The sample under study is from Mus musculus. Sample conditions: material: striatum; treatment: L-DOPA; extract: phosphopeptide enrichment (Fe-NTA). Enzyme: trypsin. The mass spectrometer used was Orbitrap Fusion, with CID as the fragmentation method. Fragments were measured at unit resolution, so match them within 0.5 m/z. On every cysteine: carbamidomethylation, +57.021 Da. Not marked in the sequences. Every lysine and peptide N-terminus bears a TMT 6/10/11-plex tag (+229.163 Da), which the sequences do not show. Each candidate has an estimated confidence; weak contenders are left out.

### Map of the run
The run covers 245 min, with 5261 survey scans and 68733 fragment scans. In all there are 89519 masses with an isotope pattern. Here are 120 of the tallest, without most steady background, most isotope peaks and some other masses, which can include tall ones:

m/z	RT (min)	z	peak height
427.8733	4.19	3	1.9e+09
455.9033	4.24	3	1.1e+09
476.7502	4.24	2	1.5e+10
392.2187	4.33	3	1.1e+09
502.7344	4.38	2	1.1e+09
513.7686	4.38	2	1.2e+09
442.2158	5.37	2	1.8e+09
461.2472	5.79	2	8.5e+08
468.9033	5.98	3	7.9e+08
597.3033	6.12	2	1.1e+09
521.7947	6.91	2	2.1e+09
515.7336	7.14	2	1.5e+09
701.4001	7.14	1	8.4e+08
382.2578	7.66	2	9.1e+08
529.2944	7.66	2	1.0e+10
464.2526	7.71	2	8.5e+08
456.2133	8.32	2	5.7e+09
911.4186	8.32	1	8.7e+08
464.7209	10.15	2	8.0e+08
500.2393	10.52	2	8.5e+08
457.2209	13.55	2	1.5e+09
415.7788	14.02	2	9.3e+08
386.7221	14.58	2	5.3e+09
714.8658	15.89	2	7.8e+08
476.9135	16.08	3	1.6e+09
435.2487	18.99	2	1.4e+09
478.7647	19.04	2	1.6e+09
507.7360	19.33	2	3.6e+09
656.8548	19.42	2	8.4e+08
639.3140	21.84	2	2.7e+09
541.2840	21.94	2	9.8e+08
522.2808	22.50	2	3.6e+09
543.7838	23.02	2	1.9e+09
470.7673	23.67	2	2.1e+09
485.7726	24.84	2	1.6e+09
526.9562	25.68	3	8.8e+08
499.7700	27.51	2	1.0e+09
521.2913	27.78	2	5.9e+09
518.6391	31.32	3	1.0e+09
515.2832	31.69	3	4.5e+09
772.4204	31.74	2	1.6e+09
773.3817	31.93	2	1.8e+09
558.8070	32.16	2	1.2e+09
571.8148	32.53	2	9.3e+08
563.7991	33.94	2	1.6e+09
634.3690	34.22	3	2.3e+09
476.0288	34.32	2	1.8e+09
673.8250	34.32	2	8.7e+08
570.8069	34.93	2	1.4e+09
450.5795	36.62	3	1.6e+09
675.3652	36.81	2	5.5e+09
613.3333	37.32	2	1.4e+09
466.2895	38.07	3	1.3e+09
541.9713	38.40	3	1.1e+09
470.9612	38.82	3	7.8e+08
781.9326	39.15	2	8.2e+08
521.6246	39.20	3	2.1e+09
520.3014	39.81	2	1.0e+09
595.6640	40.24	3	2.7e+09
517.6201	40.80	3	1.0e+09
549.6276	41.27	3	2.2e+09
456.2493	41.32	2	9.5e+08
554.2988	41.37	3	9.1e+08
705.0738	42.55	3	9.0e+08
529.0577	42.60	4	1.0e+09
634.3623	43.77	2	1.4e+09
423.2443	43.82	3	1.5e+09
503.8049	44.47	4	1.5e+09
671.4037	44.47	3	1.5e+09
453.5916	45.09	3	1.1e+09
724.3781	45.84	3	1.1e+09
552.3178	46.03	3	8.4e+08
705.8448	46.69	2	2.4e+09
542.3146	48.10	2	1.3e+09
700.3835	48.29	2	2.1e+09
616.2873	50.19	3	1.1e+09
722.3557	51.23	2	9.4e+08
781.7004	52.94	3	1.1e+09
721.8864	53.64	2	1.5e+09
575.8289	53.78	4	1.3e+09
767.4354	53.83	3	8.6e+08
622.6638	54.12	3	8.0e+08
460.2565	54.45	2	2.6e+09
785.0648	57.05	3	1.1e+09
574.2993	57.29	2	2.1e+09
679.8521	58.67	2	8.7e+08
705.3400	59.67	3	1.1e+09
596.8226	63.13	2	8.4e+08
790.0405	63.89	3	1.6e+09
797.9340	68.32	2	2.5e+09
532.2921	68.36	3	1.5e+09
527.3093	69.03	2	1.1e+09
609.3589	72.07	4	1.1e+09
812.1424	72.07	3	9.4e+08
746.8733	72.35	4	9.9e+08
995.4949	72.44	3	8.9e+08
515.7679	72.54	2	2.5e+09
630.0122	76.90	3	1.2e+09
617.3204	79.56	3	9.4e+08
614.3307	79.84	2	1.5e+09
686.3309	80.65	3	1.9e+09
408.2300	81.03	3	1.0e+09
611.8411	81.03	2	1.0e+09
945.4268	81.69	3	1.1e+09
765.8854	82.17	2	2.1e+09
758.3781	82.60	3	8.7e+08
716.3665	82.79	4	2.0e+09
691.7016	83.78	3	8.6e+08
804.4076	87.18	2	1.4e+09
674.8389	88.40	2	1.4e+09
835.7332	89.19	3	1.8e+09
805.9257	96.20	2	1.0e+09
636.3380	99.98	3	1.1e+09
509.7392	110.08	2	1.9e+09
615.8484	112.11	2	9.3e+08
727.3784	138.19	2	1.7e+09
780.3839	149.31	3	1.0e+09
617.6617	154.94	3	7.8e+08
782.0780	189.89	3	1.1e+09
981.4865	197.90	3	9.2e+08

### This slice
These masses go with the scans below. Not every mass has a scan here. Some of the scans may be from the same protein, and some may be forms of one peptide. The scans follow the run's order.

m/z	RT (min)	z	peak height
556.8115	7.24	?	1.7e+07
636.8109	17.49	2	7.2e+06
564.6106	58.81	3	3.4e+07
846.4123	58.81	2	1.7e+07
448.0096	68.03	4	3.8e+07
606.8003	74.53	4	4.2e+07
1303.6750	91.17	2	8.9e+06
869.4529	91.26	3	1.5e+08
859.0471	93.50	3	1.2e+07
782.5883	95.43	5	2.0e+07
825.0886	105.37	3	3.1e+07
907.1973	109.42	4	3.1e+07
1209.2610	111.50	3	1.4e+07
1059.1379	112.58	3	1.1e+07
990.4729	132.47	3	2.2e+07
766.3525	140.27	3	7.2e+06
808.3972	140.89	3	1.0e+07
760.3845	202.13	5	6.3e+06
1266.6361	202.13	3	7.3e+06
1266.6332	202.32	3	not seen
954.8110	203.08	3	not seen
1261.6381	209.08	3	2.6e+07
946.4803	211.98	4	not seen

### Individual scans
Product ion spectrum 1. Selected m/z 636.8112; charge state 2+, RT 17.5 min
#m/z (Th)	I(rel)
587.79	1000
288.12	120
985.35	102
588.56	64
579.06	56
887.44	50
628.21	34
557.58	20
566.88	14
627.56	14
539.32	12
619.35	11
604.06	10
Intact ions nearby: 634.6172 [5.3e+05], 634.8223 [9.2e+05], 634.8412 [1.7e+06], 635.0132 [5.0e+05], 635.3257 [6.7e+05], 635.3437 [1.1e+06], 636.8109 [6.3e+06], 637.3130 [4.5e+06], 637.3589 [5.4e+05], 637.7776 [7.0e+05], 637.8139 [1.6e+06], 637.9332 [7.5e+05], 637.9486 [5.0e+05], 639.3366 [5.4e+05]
Proposed peptides: {"RTS[+79.9663]SEDLR": "50%", "RT[+79.9663]SSEDLR": "30%", "RTSS[+79.9663]EDLR": "10%"}
From: SLAIN motif-containing protein 2 (Slain2, Q8CI08)
Ions assigned for the first candidate: 587.79 [prec-H3PO4^2], 288.12 [y2], 985.35 [b6]

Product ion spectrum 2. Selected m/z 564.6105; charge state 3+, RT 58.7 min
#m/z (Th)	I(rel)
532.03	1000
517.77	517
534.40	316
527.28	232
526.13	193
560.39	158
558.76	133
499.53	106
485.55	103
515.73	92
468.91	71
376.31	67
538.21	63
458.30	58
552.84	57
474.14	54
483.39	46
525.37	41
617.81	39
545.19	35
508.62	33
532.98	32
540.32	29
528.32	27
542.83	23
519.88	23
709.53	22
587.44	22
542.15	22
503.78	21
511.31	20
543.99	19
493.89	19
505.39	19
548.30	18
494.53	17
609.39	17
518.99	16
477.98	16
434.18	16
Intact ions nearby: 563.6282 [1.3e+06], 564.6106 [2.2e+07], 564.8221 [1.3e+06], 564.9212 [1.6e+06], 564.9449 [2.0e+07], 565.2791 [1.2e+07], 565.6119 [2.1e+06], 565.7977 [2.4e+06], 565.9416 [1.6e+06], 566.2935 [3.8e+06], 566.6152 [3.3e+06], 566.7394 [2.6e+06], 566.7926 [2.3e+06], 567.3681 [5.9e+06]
Proposed peptides: {"LDS[+79.9663]PSRS[+79.9663]PSK": "85%", "LDSPS[+79.9663]RS[+79.9663]PSK": "10%"}
From: Phospholipid transfer protein C2CD2L (C2cd2l, Q80X80)
Ions assigned for the first candidate: 532.03 [prec-H3PO4^3], 517.77 [b7-H3PO4^2], 534.40 [y7^2], 527.28 [b3-H3PO4], 560.39 [y3], 558.76 [prec-H2O^3], 485.55 [y7-H3PO4^2 or y6^2], 376.31 [y1], 458.30 [b2], 483.39 [b6^2], 617.81 [y8^2], 528.32 [b3-H3PO4 isotope]

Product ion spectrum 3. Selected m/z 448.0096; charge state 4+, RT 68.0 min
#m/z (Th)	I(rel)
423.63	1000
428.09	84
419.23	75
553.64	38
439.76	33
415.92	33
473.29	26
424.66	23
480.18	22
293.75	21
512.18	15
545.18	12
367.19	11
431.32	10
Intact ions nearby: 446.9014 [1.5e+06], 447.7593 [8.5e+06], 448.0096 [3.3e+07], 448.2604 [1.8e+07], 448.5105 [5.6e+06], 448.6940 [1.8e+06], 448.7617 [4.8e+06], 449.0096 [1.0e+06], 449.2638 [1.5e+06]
Proposed peptides: none found

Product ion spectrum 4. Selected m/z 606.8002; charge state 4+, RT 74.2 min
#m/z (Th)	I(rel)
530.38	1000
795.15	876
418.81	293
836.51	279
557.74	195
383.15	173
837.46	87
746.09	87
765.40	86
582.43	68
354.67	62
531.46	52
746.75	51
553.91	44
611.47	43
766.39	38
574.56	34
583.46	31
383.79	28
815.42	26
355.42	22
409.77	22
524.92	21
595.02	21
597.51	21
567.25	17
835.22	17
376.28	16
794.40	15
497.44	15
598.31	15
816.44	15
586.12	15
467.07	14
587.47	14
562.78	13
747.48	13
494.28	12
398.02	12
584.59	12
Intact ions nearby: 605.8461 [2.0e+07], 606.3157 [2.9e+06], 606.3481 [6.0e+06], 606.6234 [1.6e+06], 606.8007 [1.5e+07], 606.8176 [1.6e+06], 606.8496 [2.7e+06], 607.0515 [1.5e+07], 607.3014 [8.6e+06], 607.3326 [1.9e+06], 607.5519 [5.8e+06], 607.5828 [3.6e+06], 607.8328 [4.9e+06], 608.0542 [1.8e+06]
Proposed peptides: no peptide assigned

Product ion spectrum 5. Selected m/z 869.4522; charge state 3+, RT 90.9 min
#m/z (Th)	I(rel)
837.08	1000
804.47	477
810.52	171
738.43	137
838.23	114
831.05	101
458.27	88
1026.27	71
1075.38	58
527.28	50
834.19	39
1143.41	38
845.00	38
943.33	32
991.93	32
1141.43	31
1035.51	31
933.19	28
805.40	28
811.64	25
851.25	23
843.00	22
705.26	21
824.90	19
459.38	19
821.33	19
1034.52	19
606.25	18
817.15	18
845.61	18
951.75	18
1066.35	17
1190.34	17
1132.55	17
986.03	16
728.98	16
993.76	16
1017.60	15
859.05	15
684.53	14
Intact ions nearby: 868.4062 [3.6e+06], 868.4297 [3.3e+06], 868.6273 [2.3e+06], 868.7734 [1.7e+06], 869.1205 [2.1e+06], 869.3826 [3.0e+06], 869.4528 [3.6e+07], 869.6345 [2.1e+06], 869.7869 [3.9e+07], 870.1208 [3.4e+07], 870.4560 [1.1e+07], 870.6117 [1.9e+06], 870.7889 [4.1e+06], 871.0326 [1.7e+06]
Proposed peptides: {"LDS[+79.9663]PSRS[+79.9663]PSKVEVTEK": "65%", "LDS[+79.9663]PS[+79.9663]RSPSKVEVTEK": "15%", "LDS[+79.9663]PSRSPS[+79.9663]KVEVTEK": "10%"}
From: Phospholipid transfer protein C2CD2L (C2cd2l, Q80X80)
Ions assigned for the first candidate: 738.43 [y9^2 or b15-H2O^3], 458.27 [b2], 1075.38 [y14^2], 527.28 [b3-H3PO4], 834.19 [y5], 933.19 [y6], 705.26 [y4], 459.38 [b2 isotope]

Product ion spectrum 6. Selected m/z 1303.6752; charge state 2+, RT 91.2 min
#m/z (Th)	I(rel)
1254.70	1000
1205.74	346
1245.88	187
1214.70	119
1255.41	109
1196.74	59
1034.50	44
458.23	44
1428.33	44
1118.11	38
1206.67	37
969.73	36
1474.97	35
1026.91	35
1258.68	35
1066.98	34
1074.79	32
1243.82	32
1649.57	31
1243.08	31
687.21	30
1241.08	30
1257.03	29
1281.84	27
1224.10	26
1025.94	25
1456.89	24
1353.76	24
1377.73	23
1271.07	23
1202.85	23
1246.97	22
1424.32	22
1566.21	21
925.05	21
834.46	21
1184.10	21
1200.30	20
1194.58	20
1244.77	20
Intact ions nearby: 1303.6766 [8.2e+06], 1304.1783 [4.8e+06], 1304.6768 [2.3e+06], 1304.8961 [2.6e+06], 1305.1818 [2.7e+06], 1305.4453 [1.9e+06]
Proposed peptides: {"LDS[+79.9663]PSRS[+79.9663]PSKVEVTEK": "65%", "LDSPS[+79.9663]RS[+79.9663]PSKVEVTEK": "15%", "LDS[+79.9663]PS[+79.9663]RSPSKVEVTEK": "10%"}
From: Phospholipid transfer protein C2CD2L (C2cd2l, Q80X80)
Ions assigned for the first candidate: 1254.70 [prec-H3PO4^2], 1034.50 [b7-H3PO4], 458.23 [b2], 1474.97 [y9], 1456.89 [y9-H2O], 1377.73 [y8], 834.46 [y5]

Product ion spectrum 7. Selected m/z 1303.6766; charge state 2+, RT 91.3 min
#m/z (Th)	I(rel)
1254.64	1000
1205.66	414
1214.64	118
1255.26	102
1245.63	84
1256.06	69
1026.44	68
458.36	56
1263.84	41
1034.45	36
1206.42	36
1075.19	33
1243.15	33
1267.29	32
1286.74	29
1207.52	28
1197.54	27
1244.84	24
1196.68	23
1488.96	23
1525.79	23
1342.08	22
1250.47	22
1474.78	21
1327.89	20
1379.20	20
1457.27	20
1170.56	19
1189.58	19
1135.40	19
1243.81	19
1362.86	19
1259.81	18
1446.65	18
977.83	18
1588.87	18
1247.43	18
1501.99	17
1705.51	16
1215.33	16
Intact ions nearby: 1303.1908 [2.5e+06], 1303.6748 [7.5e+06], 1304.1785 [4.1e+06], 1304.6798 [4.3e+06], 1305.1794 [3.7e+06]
Proposed peptides: {"LDS[+79.9663]PSRS[+79.9663]PSKVEVTEK": "40%", "LDSPS[+79.9663]RS[+79.9663]PSKVEVTEK": "10%", "LDS[+79.9663]PS[+79.9663]RSPSKVEVTEK": "5%"}
From: Phospholipid transfer protein C2CD2L (C2cd2l, Q80X80), if the peptide is right
Ions assigned for the first candidate: 1254.64 [prec-H3PO4^2], 458.36 [b2], 1034.45 [b7-H3PO4], 1075.19 [y14^2], 1474.78 [y9]

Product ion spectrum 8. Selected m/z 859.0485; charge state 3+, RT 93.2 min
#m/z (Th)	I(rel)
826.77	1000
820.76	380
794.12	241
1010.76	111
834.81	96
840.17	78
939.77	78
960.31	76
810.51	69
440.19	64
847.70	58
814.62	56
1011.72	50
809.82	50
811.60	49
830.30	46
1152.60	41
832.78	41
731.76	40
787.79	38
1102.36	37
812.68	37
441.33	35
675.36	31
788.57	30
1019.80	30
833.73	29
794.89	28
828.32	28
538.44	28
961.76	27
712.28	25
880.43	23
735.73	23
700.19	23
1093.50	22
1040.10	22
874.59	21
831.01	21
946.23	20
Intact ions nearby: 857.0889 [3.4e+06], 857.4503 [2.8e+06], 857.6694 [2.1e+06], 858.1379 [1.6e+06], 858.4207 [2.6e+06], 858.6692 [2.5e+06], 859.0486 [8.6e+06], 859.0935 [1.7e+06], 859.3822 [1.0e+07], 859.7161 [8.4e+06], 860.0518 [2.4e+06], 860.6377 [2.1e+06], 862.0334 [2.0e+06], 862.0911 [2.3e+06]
Proposed peptides: {"EAGLSQS[+79.9663]HDDLSNTTATPS[+79.9663]VR": "20%", "EAGLS[+79.9663]QSHDDLSNTTATPS[+79.9663]VR": "20%", "EAGLSQS[+79.9663]HDDLSNTTAT[+79.9663]PSVR": "15%", "EAGLS[+79.9663]QSHDDLSNTTAT[+79.9663]PSVR": "15%"}
From: Phospholipid transfer protein C2CD2L (C2cd2l, Q80X80), if the peptide is right
Ions assigned for the first candidate: 826.77 [prec-H3PO4^3], 794.12 [y7-NH3], 1010.76 [b17-H2O^2], 440.19 [y4-H3PO4], 675.36 [b10^2]

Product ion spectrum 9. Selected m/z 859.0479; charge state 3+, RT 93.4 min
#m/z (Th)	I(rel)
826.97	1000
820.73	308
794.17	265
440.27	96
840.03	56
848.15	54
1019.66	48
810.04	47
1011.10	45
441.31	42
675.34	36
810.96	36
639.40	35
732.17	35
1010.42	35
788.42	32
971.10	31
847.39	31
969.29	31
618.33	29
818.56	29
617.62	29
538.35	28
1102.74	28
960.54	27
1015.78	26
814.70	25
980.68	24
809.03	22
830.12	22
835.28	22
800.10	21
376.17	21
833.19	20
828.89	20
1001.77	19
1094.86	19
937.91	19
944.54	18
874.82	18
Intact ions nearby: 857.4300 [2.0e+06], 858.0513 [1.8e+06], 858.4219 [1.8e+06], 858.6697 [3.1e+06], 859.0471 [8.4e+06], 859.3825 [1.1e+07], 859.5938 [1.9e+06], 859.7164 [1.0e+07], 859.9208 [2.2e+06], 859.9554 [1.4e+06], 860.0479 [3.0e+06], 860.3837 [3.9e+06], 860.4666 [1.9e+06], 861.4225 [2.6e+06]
Proposed peptides: {"EAGLSQS[+79.9663]HDDLSNTTATPS[+79.9663]VR": "20%", "EAGLS[+79.9663]QSHDDLSNTTATPS[+79.9663]VR": "20%", "EAGLSQS[+79.9663]HDDLSNTTAT[+79.9663]PSVR": "20%", "EAGLS[+79.9663]QSHDDLSNTTAT[+79.9663]PSVR": "15%"}
From: Phospholipid transfer protein C2CD2L (C2cd2l, Q80X80), if the peptide is right
Ions assigned for the first candidate: 440.27 [y4-H3PO4], 675.34 [b10^2], 639.40 [y5], 732.17 [b11^2], 969.29 [b16^2], 538.35 [y4], 1102.74 [b19-H3PO4^2], 814.70 [y8-H3PO4]

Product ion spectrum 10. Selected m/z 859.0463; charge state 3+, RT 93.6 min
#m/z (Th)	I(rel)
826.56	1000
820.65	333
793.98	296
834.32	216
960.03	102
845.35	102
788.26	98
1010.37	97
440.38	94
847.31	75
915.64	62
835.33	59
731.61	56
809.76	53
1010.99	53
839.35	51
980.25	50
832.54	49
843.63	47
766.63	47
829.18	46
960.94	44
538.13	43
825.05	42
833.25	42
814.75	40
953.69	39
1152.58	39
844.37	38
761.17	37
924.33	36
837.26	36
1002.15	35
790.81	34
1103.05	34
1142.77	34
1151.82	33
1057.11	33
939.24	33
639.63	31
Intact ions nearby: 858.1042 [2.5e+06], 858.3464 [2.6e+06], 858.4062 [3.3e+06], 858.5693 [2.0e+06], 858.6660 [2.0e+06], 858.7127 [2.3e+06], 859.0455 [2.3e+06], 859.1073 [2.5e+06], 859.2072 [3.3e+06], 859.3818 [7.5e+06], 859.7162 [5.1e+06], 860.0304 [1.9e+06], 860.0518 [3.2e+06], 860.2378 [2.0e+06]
Proposed peptides: {"EAGLS[+79.9663]QSHDDLS[+79.9663]NTTATPSVR": "10%", "EAGLSQS[+79.9663]HDDLS[+79.9663]NTTATPSVR": "10%", "EAGLSQSHDDLS[+79.9663]NT[+79.9663]TATPSVR": "10%", "EAGLSQSHDDLS[+79.9663]NTTATPS[+79.9663]VR": "10%"}
From: Phospholipid transfer protein C2CD2L (C2cd2l, Q80X80), if the peptide is right
Ions assigned for the first candidate: 826.56 [prec-H3PO4^3], 960.03 [b16-H3PO4^2], 788.26 [y14-H2O^2], 1010.37 [b17-H3PO4^2], 440.38 [y4-H2O], 832.54 [y8], 766.63 [b12-H3PO4^2], 924.33 [b15-H3PO4^2]

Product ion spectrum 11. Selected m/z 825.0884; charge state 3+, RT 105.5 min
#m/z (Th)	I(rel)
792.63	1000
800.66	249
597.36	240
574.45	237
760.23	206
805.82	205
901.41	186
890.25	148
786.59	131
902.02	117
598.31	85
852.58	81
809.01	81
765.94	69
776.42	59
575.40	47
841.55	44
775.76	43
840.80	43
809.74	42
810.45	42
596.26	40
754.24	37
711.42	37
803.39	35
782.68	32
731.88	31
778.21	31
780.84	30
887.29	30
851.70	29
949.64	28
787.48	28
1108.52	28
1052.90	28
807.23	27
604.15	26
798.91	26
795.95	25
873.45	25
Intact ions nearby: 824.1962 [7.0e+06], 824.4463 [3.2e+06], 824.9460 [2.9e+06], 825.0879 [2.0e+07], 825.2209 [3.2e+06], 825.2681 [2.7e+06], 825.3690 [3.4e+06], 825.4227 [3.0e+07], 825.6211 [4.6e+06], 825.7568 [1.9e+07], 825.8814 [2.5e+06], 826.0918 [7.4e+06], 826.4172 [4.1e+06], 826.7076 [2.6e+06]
Proposed peptides: {"NLGT[+79.9663]PTSSTPRPSIT[+79.9663]PTK": "55%", "NLGTPTSST[+79.9663]PRPSIT[+79.9663]PTK": "20%", "NLGTPTSS[+79.9663]TPRPSIT[+79.9663]PTK": "10%"}
From: Phospholipid transfer protein C2CD2L (C2cd2l, Q80X80)
Ions assigned for the first candidate: 792.63 [prec-H3PO4^3], 597.36 [b4-H3PO4], 574.45 [y3], 760.23 [b12^2], 901.41 [b15-H3PO4^2], 890.25 [y14^2], 598.31 [b4-H3PO4 isotope], 575.40 [y3 isotope], 803.39 [b13^2]

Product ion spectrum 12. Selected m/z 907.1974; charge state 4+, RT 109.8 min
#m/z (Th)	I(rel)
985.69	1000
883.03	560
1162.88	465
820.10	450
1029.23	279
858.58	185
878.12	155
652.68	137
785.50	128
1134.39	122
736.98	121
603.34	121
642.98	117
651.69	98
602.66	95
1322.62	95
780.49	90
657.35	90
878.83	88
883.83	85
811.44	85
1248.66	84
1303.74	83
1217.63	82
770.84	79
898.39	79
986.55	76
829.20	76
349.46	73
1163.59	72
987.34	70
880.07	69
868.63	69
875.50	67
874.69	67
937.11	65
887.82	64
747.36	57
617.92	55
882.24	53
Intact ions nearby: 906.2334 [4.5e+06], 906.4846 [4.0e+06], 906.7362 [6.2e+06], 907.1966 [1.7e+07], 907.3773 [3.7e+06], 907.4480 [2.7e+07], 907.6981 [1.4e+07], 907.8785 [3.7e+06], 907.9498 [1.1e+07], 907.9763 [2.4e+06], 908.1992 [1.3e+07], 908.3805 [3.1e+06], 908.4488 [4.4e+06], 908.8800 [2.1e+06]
Proposed peptides: {"RESLT[+79.9663]SFGN[+0.9840]GPLSPGGPSKPGGGGGGPGSSSTSR": "50%"}
From: Inositol 1,4,5-trisphosphate-gated calcium channel ITPR1 (Itpr1, P11881), if the peptide is right
Ions assigned: 985.69 [y21^2], 883.03 [prec-H3PO4^4], 1162.88 [y25^2], 820.10 [b13-H2O^2], 1029.23 [y22^2], 785.50 [b12^2], 1134.39 [y24^2], 642.98 [b9-H2O^2], 1322.62 [y28^2], 657.35 [y21^3], 1248.66 [y27^2], 1217.63 [y15], 875.50 [y10-NH3], 937.11 [y20^2]

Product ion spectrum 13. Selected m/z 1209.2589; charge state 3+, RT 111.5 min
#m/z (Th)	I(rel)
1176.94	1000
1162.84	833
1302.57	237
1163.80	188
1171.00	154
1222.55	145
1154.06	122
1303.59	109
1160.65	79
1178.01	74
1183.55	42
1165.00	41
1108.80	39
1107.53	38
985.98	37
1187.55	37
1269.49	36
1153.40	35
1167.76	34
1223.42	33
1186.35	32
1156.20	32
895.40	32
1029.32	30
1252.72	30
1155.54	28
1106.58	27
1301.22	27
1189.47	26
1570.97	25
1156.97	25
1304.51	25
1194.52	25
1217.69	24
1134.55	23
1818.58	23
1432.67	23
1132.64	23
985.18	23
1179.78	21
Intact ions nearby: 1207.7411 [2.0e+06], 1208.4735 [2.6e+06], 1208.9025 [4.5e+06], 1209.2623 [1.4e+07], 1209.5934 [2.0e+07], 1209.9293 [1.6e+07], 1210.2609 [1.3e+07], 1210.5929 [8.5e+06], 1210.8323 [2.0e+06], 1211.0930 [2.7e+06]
Proposed peptides: {"RESLT[+79.9663]SFGN[+0.9840]GPLSPGGPSKPGGGGGGPGSSSTSR": "50%"}
From: Inositol 1,4,5-trisphosphate-gated calcium channel ITPR1 (Itpr1, P11881), if the peptide is right
Ions assigned: 1176.94 [prec-H3PO4^3], 1162.84 [y25^2], 1302.57 [b9], 1154.06 [y25-NH3^2 or y25-H2O^2], 1303.59 [b9 isotope], 1187.55 [b8], 1156.20 [b19-H3PO4^2], 1029.32 [y22^2], 1217.69 [y15]

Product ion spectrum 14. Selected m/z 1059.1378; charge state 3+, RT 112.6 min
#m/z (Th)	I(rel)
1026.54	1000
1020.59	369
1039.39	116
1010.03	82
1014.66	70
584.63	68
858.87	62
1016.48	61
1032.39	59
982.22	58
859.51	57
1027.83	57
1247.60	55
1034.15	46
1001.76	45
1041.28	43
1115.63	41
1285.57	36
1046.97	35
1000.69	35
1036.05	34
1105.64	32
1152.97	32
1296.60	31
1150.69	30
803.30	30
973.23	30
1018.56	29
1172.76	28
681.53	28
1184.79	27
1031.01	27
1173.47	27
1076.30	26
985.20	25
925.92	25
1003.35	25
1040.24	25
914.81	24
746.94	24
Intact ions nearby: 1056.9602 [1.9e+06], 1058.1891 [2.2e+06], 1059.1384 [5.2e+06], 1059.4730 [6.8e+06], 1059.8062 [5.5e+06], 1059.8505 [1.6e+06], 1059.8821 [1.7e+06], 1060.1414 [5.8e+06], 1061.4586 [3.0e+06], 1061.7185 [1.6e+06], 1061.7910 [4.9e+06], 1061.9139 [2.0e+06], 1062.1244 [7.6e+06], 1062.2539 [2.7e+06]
Proposed peptides: {"S[+79.9663]PQGSSESTSSDKEDDEATDYVFR": "35%", "SPQGS[+79.9663]SESTSSDKEDDEATDYVFR": "15%", "SPQGSSES[+79.9663]TSSDKEDDEATDYVFR": "15%", "SPQGSS[+79.9663]ESTSSDKEDDEATDYVFR": "10%"}
From: Small G protein signaling modulator 1 (Sgsm1, Q8BPQ7), if the peptide is right
Ions assigned for the first candidate: 1026.54 [prec-H3PO4^3], 1039.39 [b16-H3PO4^2], 584.63 [y4], 982.22 [b15-H3PO4^2], 1247.60 [b20-H3PO4^2], 1115.63 [y9], 1000.69 [y8]

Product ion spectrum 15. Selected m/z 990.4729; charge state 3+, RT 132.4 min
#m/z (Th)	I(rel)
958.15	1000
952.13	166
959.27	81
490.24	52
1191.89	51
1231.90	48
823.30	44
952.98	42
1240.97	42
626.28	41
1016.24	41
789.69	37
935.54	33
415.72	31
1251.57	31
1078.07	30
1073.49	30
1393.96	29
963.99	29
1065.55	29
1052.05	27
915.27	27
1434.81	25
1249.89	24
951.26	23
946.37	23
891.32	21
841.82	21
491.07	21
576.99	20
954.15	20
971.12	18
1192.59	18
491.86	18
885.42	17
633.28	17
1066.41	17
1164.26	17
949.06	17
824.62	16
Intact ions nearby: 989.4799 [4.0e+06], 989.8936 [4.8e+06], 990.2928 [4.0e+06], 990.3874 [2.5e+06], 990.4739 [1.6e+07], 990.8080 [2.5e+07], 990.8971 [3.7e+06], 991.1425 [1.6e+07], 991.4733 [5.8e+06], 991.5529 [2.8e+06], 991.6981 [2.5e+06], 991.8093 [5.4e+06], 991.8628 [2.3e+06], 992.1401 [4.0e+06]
Proposed peptides: {"SSSCGDAELLGQATLPVGS[+79.9663]PSRPMSR": "70%", "SSSCGDAELLGQAT[+79.9663]LPVGSPSRPMSR": "15%"}
From: Phospholipid transfer protein C2CD2L (C2cd2l, Q80X80)
Ions assigned for the first candidate: 958.15 [prec-H3PO4^3], 490.24 [y4], 1191.89 [b22-H3PO4^2], 823.30 [b6], 415.72 [y7^2], 1434.81 [b12], 491.07 [y4 isotope], 576.99 [y11-H3PO4^2]

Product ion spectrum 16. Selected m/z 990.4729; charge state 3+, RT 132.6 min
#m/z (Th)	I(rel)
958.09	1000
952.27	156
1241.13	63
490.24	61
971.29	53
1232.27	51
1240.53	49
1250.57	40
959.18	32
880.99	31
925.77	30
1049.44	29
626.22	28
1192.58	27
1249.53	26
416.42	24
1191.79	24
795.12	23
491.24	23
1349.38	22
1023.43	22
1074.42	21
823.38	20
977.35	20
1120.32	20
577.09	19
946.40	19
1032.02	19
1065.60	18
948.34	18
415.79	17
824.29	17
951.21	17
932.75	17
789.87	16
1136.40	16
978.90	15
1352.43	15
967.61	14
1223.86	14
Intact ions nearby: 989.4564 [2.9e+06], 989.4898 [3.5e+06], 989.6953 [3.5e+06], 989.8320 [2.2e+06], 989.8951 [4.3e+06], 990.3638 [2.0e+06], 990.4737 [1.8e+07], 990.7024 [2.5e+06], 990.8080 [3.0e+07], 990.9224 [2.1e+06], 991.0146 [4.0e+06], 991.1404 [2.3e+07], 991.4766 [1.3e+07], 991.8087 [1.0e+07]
Proposed peptides: {"SSSCGDAELLGQATLPVGS[+79.9663]PSRPMSR": "80%"}
From: Phospholipid transfer protein C2CD2L (C2cd2l, Q80X80), if the peptide is right
Ions assigned: 958.09 [prec-H3PO4^3], 490.24 [y4], 1250.57 [y11], 1249.53 [b10], 1191.79 [b22-H3PO4^2], 1349.38 [b25-H3PO4^2], 1023.43 [b8], 823.38 [b6]

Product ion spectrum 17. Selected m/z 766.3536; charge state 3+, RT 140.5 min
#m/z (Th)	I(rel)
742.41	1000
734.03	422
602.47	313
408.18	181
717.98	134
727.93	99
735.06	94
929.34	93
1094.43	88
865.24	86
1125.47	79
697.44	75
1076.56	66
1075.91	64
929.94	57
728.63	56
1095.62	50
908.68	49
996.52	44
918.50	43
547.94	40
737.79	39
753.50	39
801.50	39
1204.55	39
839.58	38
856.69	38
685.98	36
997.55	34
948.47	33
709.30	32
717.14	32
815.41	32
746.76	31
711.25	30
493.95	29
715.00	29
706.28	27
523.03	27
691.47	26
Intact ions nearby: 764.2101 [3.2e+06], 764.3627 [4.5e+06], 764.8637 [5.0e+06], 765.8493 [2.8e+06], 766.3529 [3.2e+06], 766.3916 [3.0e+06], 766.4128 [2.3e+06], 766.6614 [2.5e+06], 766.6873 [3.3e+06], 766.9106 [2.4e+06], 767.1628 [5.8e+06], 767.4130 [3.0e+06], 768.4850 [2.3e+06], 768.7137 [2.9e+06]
Proposed peptides: {"TADHFWTDPS[+79.9663]ADELVQR": "90%"}
From: Small G protein signaling modulator 1 (Sgsm1, Q8BPQ7)
Ions assigned: 742.41 [y6-NH3], 734.03 [prec-H3PO4^3], 602.47 [b8^2], 1094.43 [y9], 1095.62 [y9 isotope], 996.52 [y9-H3PO4], 547.94 [y9^2], 801.50 [b5]

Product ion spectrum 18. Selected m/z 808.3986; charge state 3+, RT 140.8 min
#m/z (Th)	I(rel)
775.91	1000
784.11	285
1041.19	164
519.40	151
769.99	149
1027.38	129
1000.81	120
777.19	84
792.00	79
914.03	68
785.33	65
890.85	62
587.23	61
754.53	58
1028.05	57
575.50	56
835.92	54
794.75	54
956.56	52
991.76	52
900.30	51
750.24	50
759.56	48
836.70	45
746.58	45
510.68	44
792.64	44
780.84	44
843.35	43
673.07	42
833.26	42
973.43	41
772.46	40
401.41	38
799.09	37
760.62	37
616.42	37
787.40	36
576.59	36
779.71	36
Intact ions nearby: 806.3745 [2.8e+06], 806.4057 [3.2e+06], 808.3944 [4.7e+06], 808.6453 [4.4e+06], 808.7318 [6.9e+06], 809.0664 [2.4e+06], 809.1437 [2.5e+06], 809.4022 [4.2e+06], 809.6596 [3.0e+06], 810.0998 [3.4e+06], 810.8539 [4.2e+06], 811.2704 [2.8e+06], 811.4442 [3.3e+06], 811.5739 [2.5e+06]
Proposed peptides: {"SLSPAATVTAELHYEQGS[+79.9663]PR": "75%", "SLS[+79.9663]PAATVTAELHYEQGSPR": "5%", "SLSPAATVT[+79.9663]AELHYEQGSPR": "5%"}
From: Phospholipid transfer protein C2CD2L (C2cd2l, Q80X80)
Ions assigned for the first candidate: 775.91 [prec-H3PO4^3], 784.11 [y13^2], 1027.38 [b18-H3PO4^2], 754.53 [b13^2], 835.92 [b14^2], 956.56 [b8]

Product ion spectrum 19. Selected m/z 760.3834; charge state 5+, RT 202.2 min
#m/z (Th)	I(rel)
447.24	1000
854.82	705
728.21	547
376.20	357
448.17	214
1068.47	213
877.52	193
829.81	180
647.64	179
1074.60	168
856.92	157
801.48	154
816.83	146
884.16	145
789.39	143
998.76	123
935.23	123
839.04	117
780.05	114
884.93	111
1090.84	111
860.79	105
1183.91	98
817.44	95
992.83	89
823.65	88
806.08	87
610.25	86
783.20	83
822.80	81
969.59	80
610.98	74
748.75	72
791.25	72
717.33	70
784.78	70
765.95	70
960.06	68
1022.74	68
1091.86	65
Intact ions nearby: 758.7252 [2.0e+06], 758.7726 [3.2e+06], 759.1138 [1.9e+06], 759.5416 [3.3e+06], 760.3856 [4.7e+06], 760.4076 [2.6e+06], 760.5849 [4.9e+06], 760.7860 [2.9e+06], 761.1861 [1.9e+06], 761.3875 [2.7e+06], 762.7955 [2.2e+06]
Proposed peptides: {"HLSNVSSTGSIDM[+15.9949]VDS[+79.9663]PQLATLADEVSASLAK": "15%", "HLSNVSSTGS[+79.9663]IDM[+15.9949]VDSPQLATLADEVSASLAK": "10%", "HLSNVSS[+79.9663]TGSIDM[+15.9949]VDSPQLATLADEVSASLAK": "10%", "HLSNVS[+79.9663]STGSIDM[+15.9949]VDSPQLATLADEVSASLAK": "5%"}
From: Microtubule-associated protein tau (Mapt, P10637), if the peptide is right
Ions assigned for the first candidate: 447.24 [y2], 376.20 [y1], 448.17 [y2 isotope], 1090.84 [b18^2], 610.25 [y10^2], 969.59 [b16-H2O^2], 717.33 [y12^2]

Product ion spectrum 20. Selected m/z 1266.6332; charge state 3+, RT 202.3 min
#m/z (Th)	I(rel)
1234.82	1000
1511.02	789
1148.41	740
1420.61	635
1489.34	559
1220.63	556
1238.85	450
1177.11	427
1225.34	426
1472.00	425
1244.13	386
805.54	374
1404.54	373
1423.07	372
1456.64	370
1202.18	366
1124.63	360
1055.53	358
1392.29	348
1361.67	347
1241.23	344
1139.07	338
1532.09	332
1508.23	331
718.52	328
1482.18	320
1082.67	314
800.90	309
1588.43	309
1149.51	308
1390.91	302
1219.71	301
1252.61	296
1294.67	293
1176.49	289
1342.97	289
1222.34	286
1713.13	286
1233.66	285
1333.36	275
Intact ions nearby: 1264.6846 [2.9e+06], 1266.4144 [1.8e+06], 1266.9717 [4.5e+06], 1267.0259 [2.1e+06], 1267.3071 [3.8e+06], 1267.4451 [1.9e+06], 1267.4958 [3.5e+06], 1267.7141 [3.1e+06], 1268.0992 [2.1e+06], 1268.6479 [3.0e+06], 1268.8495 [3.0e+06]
Proposed peptides: {"HLSNVSSTGSIDM[+15.9949]VDS[+79.9663]PQLATLADEVSASLAK": "35%", "HLSNVSSTGSIDM[+15.9949]VDSPQLAT[+79.9663]LADEVSASLAK": "10%"}
From: Microtubule-associated protein tau (Mapt, P10637), if the peptide is right
Ions assigned for the first candidate: 1148.41 [y9], 805.54 [y6], 1423.07 [y25^2], 1055.53 [b8], 1241.23 [b22-H3PO4^2], 718.52 [y5], 1149.51 [y9 isotope], 1219.71 [y10], 1294.67 [b11-H2O or y23-H3PO4^2], 1233.66 [b21^2]

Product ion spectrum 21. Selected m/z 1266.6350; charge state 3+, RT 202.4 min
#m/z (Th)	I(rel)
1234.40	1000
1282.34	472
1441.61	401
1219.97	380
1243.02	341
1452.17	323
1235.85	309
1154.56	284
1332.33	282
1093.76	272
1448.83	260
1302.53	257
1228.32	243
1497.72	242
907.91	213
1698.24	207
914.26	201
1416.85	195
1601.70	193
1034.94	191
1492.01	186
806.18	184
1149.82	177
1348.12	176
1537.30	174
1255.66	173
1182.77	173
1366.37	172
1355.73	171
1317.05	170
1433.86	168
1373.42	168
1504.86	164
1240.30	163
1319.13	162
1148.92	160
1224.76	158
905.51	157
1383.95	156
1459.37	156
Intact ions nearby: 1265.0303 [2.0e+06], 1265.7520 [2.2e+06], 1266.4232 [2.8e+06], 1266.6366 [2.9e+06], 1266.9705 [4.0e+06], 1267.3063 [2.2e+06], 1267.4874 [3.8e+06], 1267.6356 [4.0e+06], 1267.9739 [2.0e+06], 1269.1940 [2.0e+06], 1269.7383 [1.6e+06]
Proposed peptides: {"HLSNVSSTGSIDM[+15.9949]VDS[+79.9663]PQLATLADEVSASLAK": "30%", "HLSNVSSTGS[+79.9663]IDM[+15.9949]VDSPQLATLADEVSASLAK": "5%", "HLSNVS[+79.9663]STGSIDM[+15.9949]VDSPQLATLADEVSASLAK": "5%", "HLS[+79.9663]NVSSTGSIDM[+15.9949]VDSPQLATLADEVSASLAK": "5%"}
From: Microtubule-associated protein tau (Mapt, P10637), if the peptide is right
Ions assigned for the first candidate: 1234.40 [prec-H3PO4^3], 1219.97 [y10], 1416.85 [y12-NH3], 1492.01 [b27-H3PO4^2], 1433.86 [y12], 1504.86 [y13], 1224.76 [b21-H2O^2]

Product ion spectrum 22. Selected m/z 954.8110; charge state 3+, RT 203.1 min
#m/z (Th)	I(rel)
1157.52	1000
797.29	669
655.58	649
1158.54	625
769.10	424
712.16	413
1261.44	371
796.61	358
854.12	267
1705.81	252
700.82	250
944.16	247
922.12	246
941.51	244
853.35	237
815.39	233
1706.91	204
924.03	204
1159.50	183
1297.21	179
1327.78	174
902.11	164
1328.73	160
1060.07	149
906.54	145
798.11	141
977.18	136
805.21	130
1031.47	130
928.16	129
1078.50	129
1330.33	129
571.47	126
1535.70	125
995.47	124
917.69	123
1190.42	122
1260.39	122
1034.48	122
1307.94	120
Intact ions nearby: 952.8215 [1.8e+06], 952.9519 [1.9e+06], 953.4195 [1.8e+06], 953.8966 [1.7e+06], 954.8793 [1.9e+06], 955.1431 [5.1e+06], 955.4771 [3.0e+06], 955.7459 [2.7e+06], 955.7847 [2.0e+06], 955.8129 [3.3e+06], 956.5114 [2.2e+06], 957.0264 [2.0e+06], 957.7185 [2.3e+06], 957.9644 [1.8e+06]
Proposed peptides: {"TLS[+79.9663]PSEEAQGLLGLPSMAAEVEAPR": "75%", "TLSPS[+79.9663]EEAQGLLGLPSMAAEVEAPR": "10%"}
From: 3',5'-cyclic-AMP phosphodiesterase 4A (Pde4a, O89084)
Ions assigned for the first candidate: 1157.52 [y11], 797.29 [b13^2], 655.58 [y13-H2O^2 or b10^2], 1158.54 [y11 isotope], 1705.81 [b14], 922.12 [prec-H3PO4^3], 853.35 [b14^2 or b15-H3PO4^2], 1706.91 [b14 isotope], 1327.78 [y13], 902.11 [b15^2], 1328.73 [y13 isotope], 1078.50 [y21^2], 571.47 [y5], 1535.70 [b12], 1260.39 [b22^2], 1034.48 [y20^2]

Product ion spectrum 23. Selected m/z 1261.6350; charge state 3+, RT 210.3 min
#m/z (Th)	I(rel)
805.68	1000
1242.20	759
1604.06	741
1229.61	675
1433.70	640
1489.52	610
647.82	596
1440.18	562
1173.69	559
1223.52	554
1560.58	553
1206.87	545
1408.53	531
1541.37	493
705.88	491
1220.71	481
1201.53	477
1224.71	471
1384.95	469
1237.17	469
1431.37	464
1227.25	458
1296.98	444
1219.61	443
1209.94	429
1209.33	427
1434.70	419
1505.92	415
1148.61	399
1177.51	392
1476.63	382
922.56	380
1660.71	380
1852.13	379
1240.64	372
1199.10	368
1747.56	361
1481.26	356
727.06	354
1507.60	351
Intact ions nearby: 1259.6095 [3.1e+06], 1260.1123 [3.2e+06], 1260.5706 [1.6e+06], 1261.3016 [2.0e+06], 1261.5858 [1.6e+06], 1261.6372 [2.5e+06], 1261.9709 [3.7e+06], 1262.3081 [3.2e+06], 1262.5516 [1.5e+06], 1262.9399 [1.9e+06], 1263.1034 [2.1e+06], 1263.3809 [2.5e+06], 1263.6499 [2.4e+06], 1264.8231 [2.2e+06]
Proposed peptides: {"HLSNVSSTGSIDMVDS[+79.9663]PQLATLADEVSASLAK as its M+1 isotope": "20%", "HLSN[+0.9840]VSS[+79.9663]TGSIDMVDSPQLATLADEVSASLAK": "15%", "HLSNVSS[+79.9663]TGSIDMVDSPQ[+0.9840]LATLADEVSASLAK": "5%"}
From: Microtubule-associated protein tau (Mapt, P10637), if the peptide is right
Ions assigned for the first candidate: 805.68 [y6], 1433.70 [y12], 1489.52 [b26^2], 1219.61 [y10], 1434.70 [y12 isotope], 1148.61 [y9]

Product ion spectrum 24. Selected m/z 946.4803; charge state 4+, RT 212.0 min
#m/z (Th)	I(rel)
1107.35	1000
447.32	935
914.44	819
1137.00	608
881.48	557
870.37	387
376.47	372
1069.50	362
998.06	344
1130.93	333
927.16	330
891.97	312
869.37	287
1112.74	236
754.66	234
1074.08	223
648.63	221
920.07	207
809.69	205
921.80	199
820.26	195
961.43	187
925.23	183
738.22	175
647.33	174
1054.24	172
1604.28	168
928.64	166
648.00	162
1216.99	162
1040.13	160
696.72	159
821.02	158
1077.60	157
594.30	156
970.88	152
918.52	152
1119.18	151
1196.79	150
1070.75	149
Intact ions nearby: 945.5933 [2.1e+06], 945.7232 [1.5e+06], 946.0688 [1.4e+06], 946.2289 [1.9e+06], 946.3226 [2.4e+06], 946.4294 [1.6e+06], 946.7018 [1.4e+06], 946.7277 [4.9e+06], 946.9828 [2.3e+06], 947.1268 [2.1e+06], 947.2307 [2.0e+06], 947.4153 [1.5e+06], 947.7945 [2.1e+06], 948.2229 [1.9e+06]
Proposed peptides: {"HLSNVSSTGS[+79.9663]IDMVDSPQLATLADEVSASLAK as its M+1 isotope": "20%", "HLSNVSS[+79.9663]TGSIDMVDSPQLATLADEVSASLAK as its M+1 isotope": "20%", "HLSNVS[+79.9663]STGSIDMVDSPQLATLADEVSASLAK as its M+1 isotope": "15%", "HLS[+79.9663]NVSSTGSIDMVDSPQLATLADEVSASLAK as its M+1 isotope": "15%"}
From: Microtubule-associated protein tau (Mapt, P10637), if the peptide is right
Ions assigned for the first candidate: 447.32 [y2], 376.47 [y1], 927.16 [b15^2], 869.37 [b14^2], 1112.74 [b9], 754.66 [b12^2], 1074.08 [b18-H2O^2], 809.69 [y14^2], 820.26 [b13^2 or b14-H3PO4^2], 961.43 [b16-H2O^2], 647.33 [y4], 648.00 [b11-H3PO4^2], 1216.99 [b21-H2O^2 or b21-NH3^2], 970.88 [b16^2]

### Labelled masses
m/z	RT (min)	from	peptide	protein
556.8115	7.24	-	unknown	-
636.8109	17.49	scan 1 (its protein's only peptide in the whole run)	RTS[+79.9663]SEDLR (site uncertain)	Slain2 (rests on one peptide)
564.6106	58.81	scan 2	LDS[+79.9663]PSRS[+79.9663]PSK (site uncertain)	C2cd2l
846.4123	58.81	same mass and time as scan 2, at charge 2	LDS[+79.9663]PSRS[+79.9663]PSK (site uncertain)	C2cd2l
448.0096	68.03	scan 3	unknown	-
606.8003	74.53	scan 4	unknown	-
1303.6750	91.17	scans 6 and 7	LDS[+79.9663]PSRS[+79.9663]PSKVEVTEK (site uncertain)	C2cd2l
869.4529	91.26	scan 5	LDS[+79.9663]PSRS[+79.9663]PSKVEVTEK (site uncertain)	C2cd2l
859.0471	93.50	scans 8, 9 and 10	EAGLSQS[+79.9663]HDDLSNTTATPS[+79.9663]VR (only a guess)	C2cd2l, if the peptide is right
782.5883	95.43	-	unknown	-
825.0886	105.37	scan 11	NLGT[+79.9663]PTSSTPRPSIT[+79.9663]PTK (site uncertain)	C2cd2l
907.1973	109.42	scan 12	RESLT[+79.9663]SFGN[+0.9840]GPLSPGGPSKPGGGGGGPGSSSTSR (uncertain)	Itpr1, if the peptide is right
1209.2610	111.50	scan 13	RESLT[+79.9663]SFGN[+0.9840]GPLSPGGPSKPGGGGGGPGSSSTSR (only a guess)	Itpr1, if the peptide is right
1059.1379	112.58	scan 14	S[+79.9663]PQGSSESTSSDKEDDEATDYVFR (only a guess)	Sgsm1, if the peptide is right
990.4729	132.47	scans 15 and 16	SSSCGDAELLGQATLPVGS[+79.9663]PSRPMSR (uncertain)	C2cd2l, if the peptide is right
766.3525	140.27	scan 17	TADHFWTDPS[+79.9663]ADELVQR	Sgsm1
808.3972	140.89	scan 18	SLSPAATVTAELHYEQGS[+79.9663]PR (site uncertain)	C2cd2l
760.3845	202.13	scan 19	HLSNVSSTGSIDM[+15.9949]VDS[+79.9663]PQLATLADEVSASLAK (only a guess)	Mapt, if the peptide is right
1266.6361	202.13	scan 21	HLSNVSSTGSIDM[+15.9949]VDS[+79.9663]PQLATLADEVSASLAK (only a guess)	Mapt, if the peptide is right
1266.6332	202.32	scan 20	HLSNVSSTGSIDM[+15.9949]VDS[+79.9663]PQLATLADEVSASLAK (only a guess)	Mapt, if the peptide is right
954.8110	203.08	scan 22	TLS[+79.9663]PSEEAQGLLGLPSMAAEVEAPR (site uncertain)	Pde4a
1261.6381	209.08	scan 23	HLSNVSSTGSIDMVDS[+79.9663]PQLATLADEVSASLAK as its M+1 isotope (only a guess)	Mapt, if the peptide is right
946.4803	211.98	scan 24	HLSNVSSTGS[+79.9663]IDMVDSPQLATLADEVSASLAK as its M+1 isotope (only a guess)	Mapt, if the peptide is right

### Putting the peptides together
- Scans 2, 5, 6, 11, 15 and 18: 5 peptides of Phospholipid transfer protein C2CD2L (C2cd2l, Q80X80). These scans cover residues 356-381, 394-431 and 462-477 of its 706 residues. Scans 7, 8, 9, 10 and 16 may belong here too.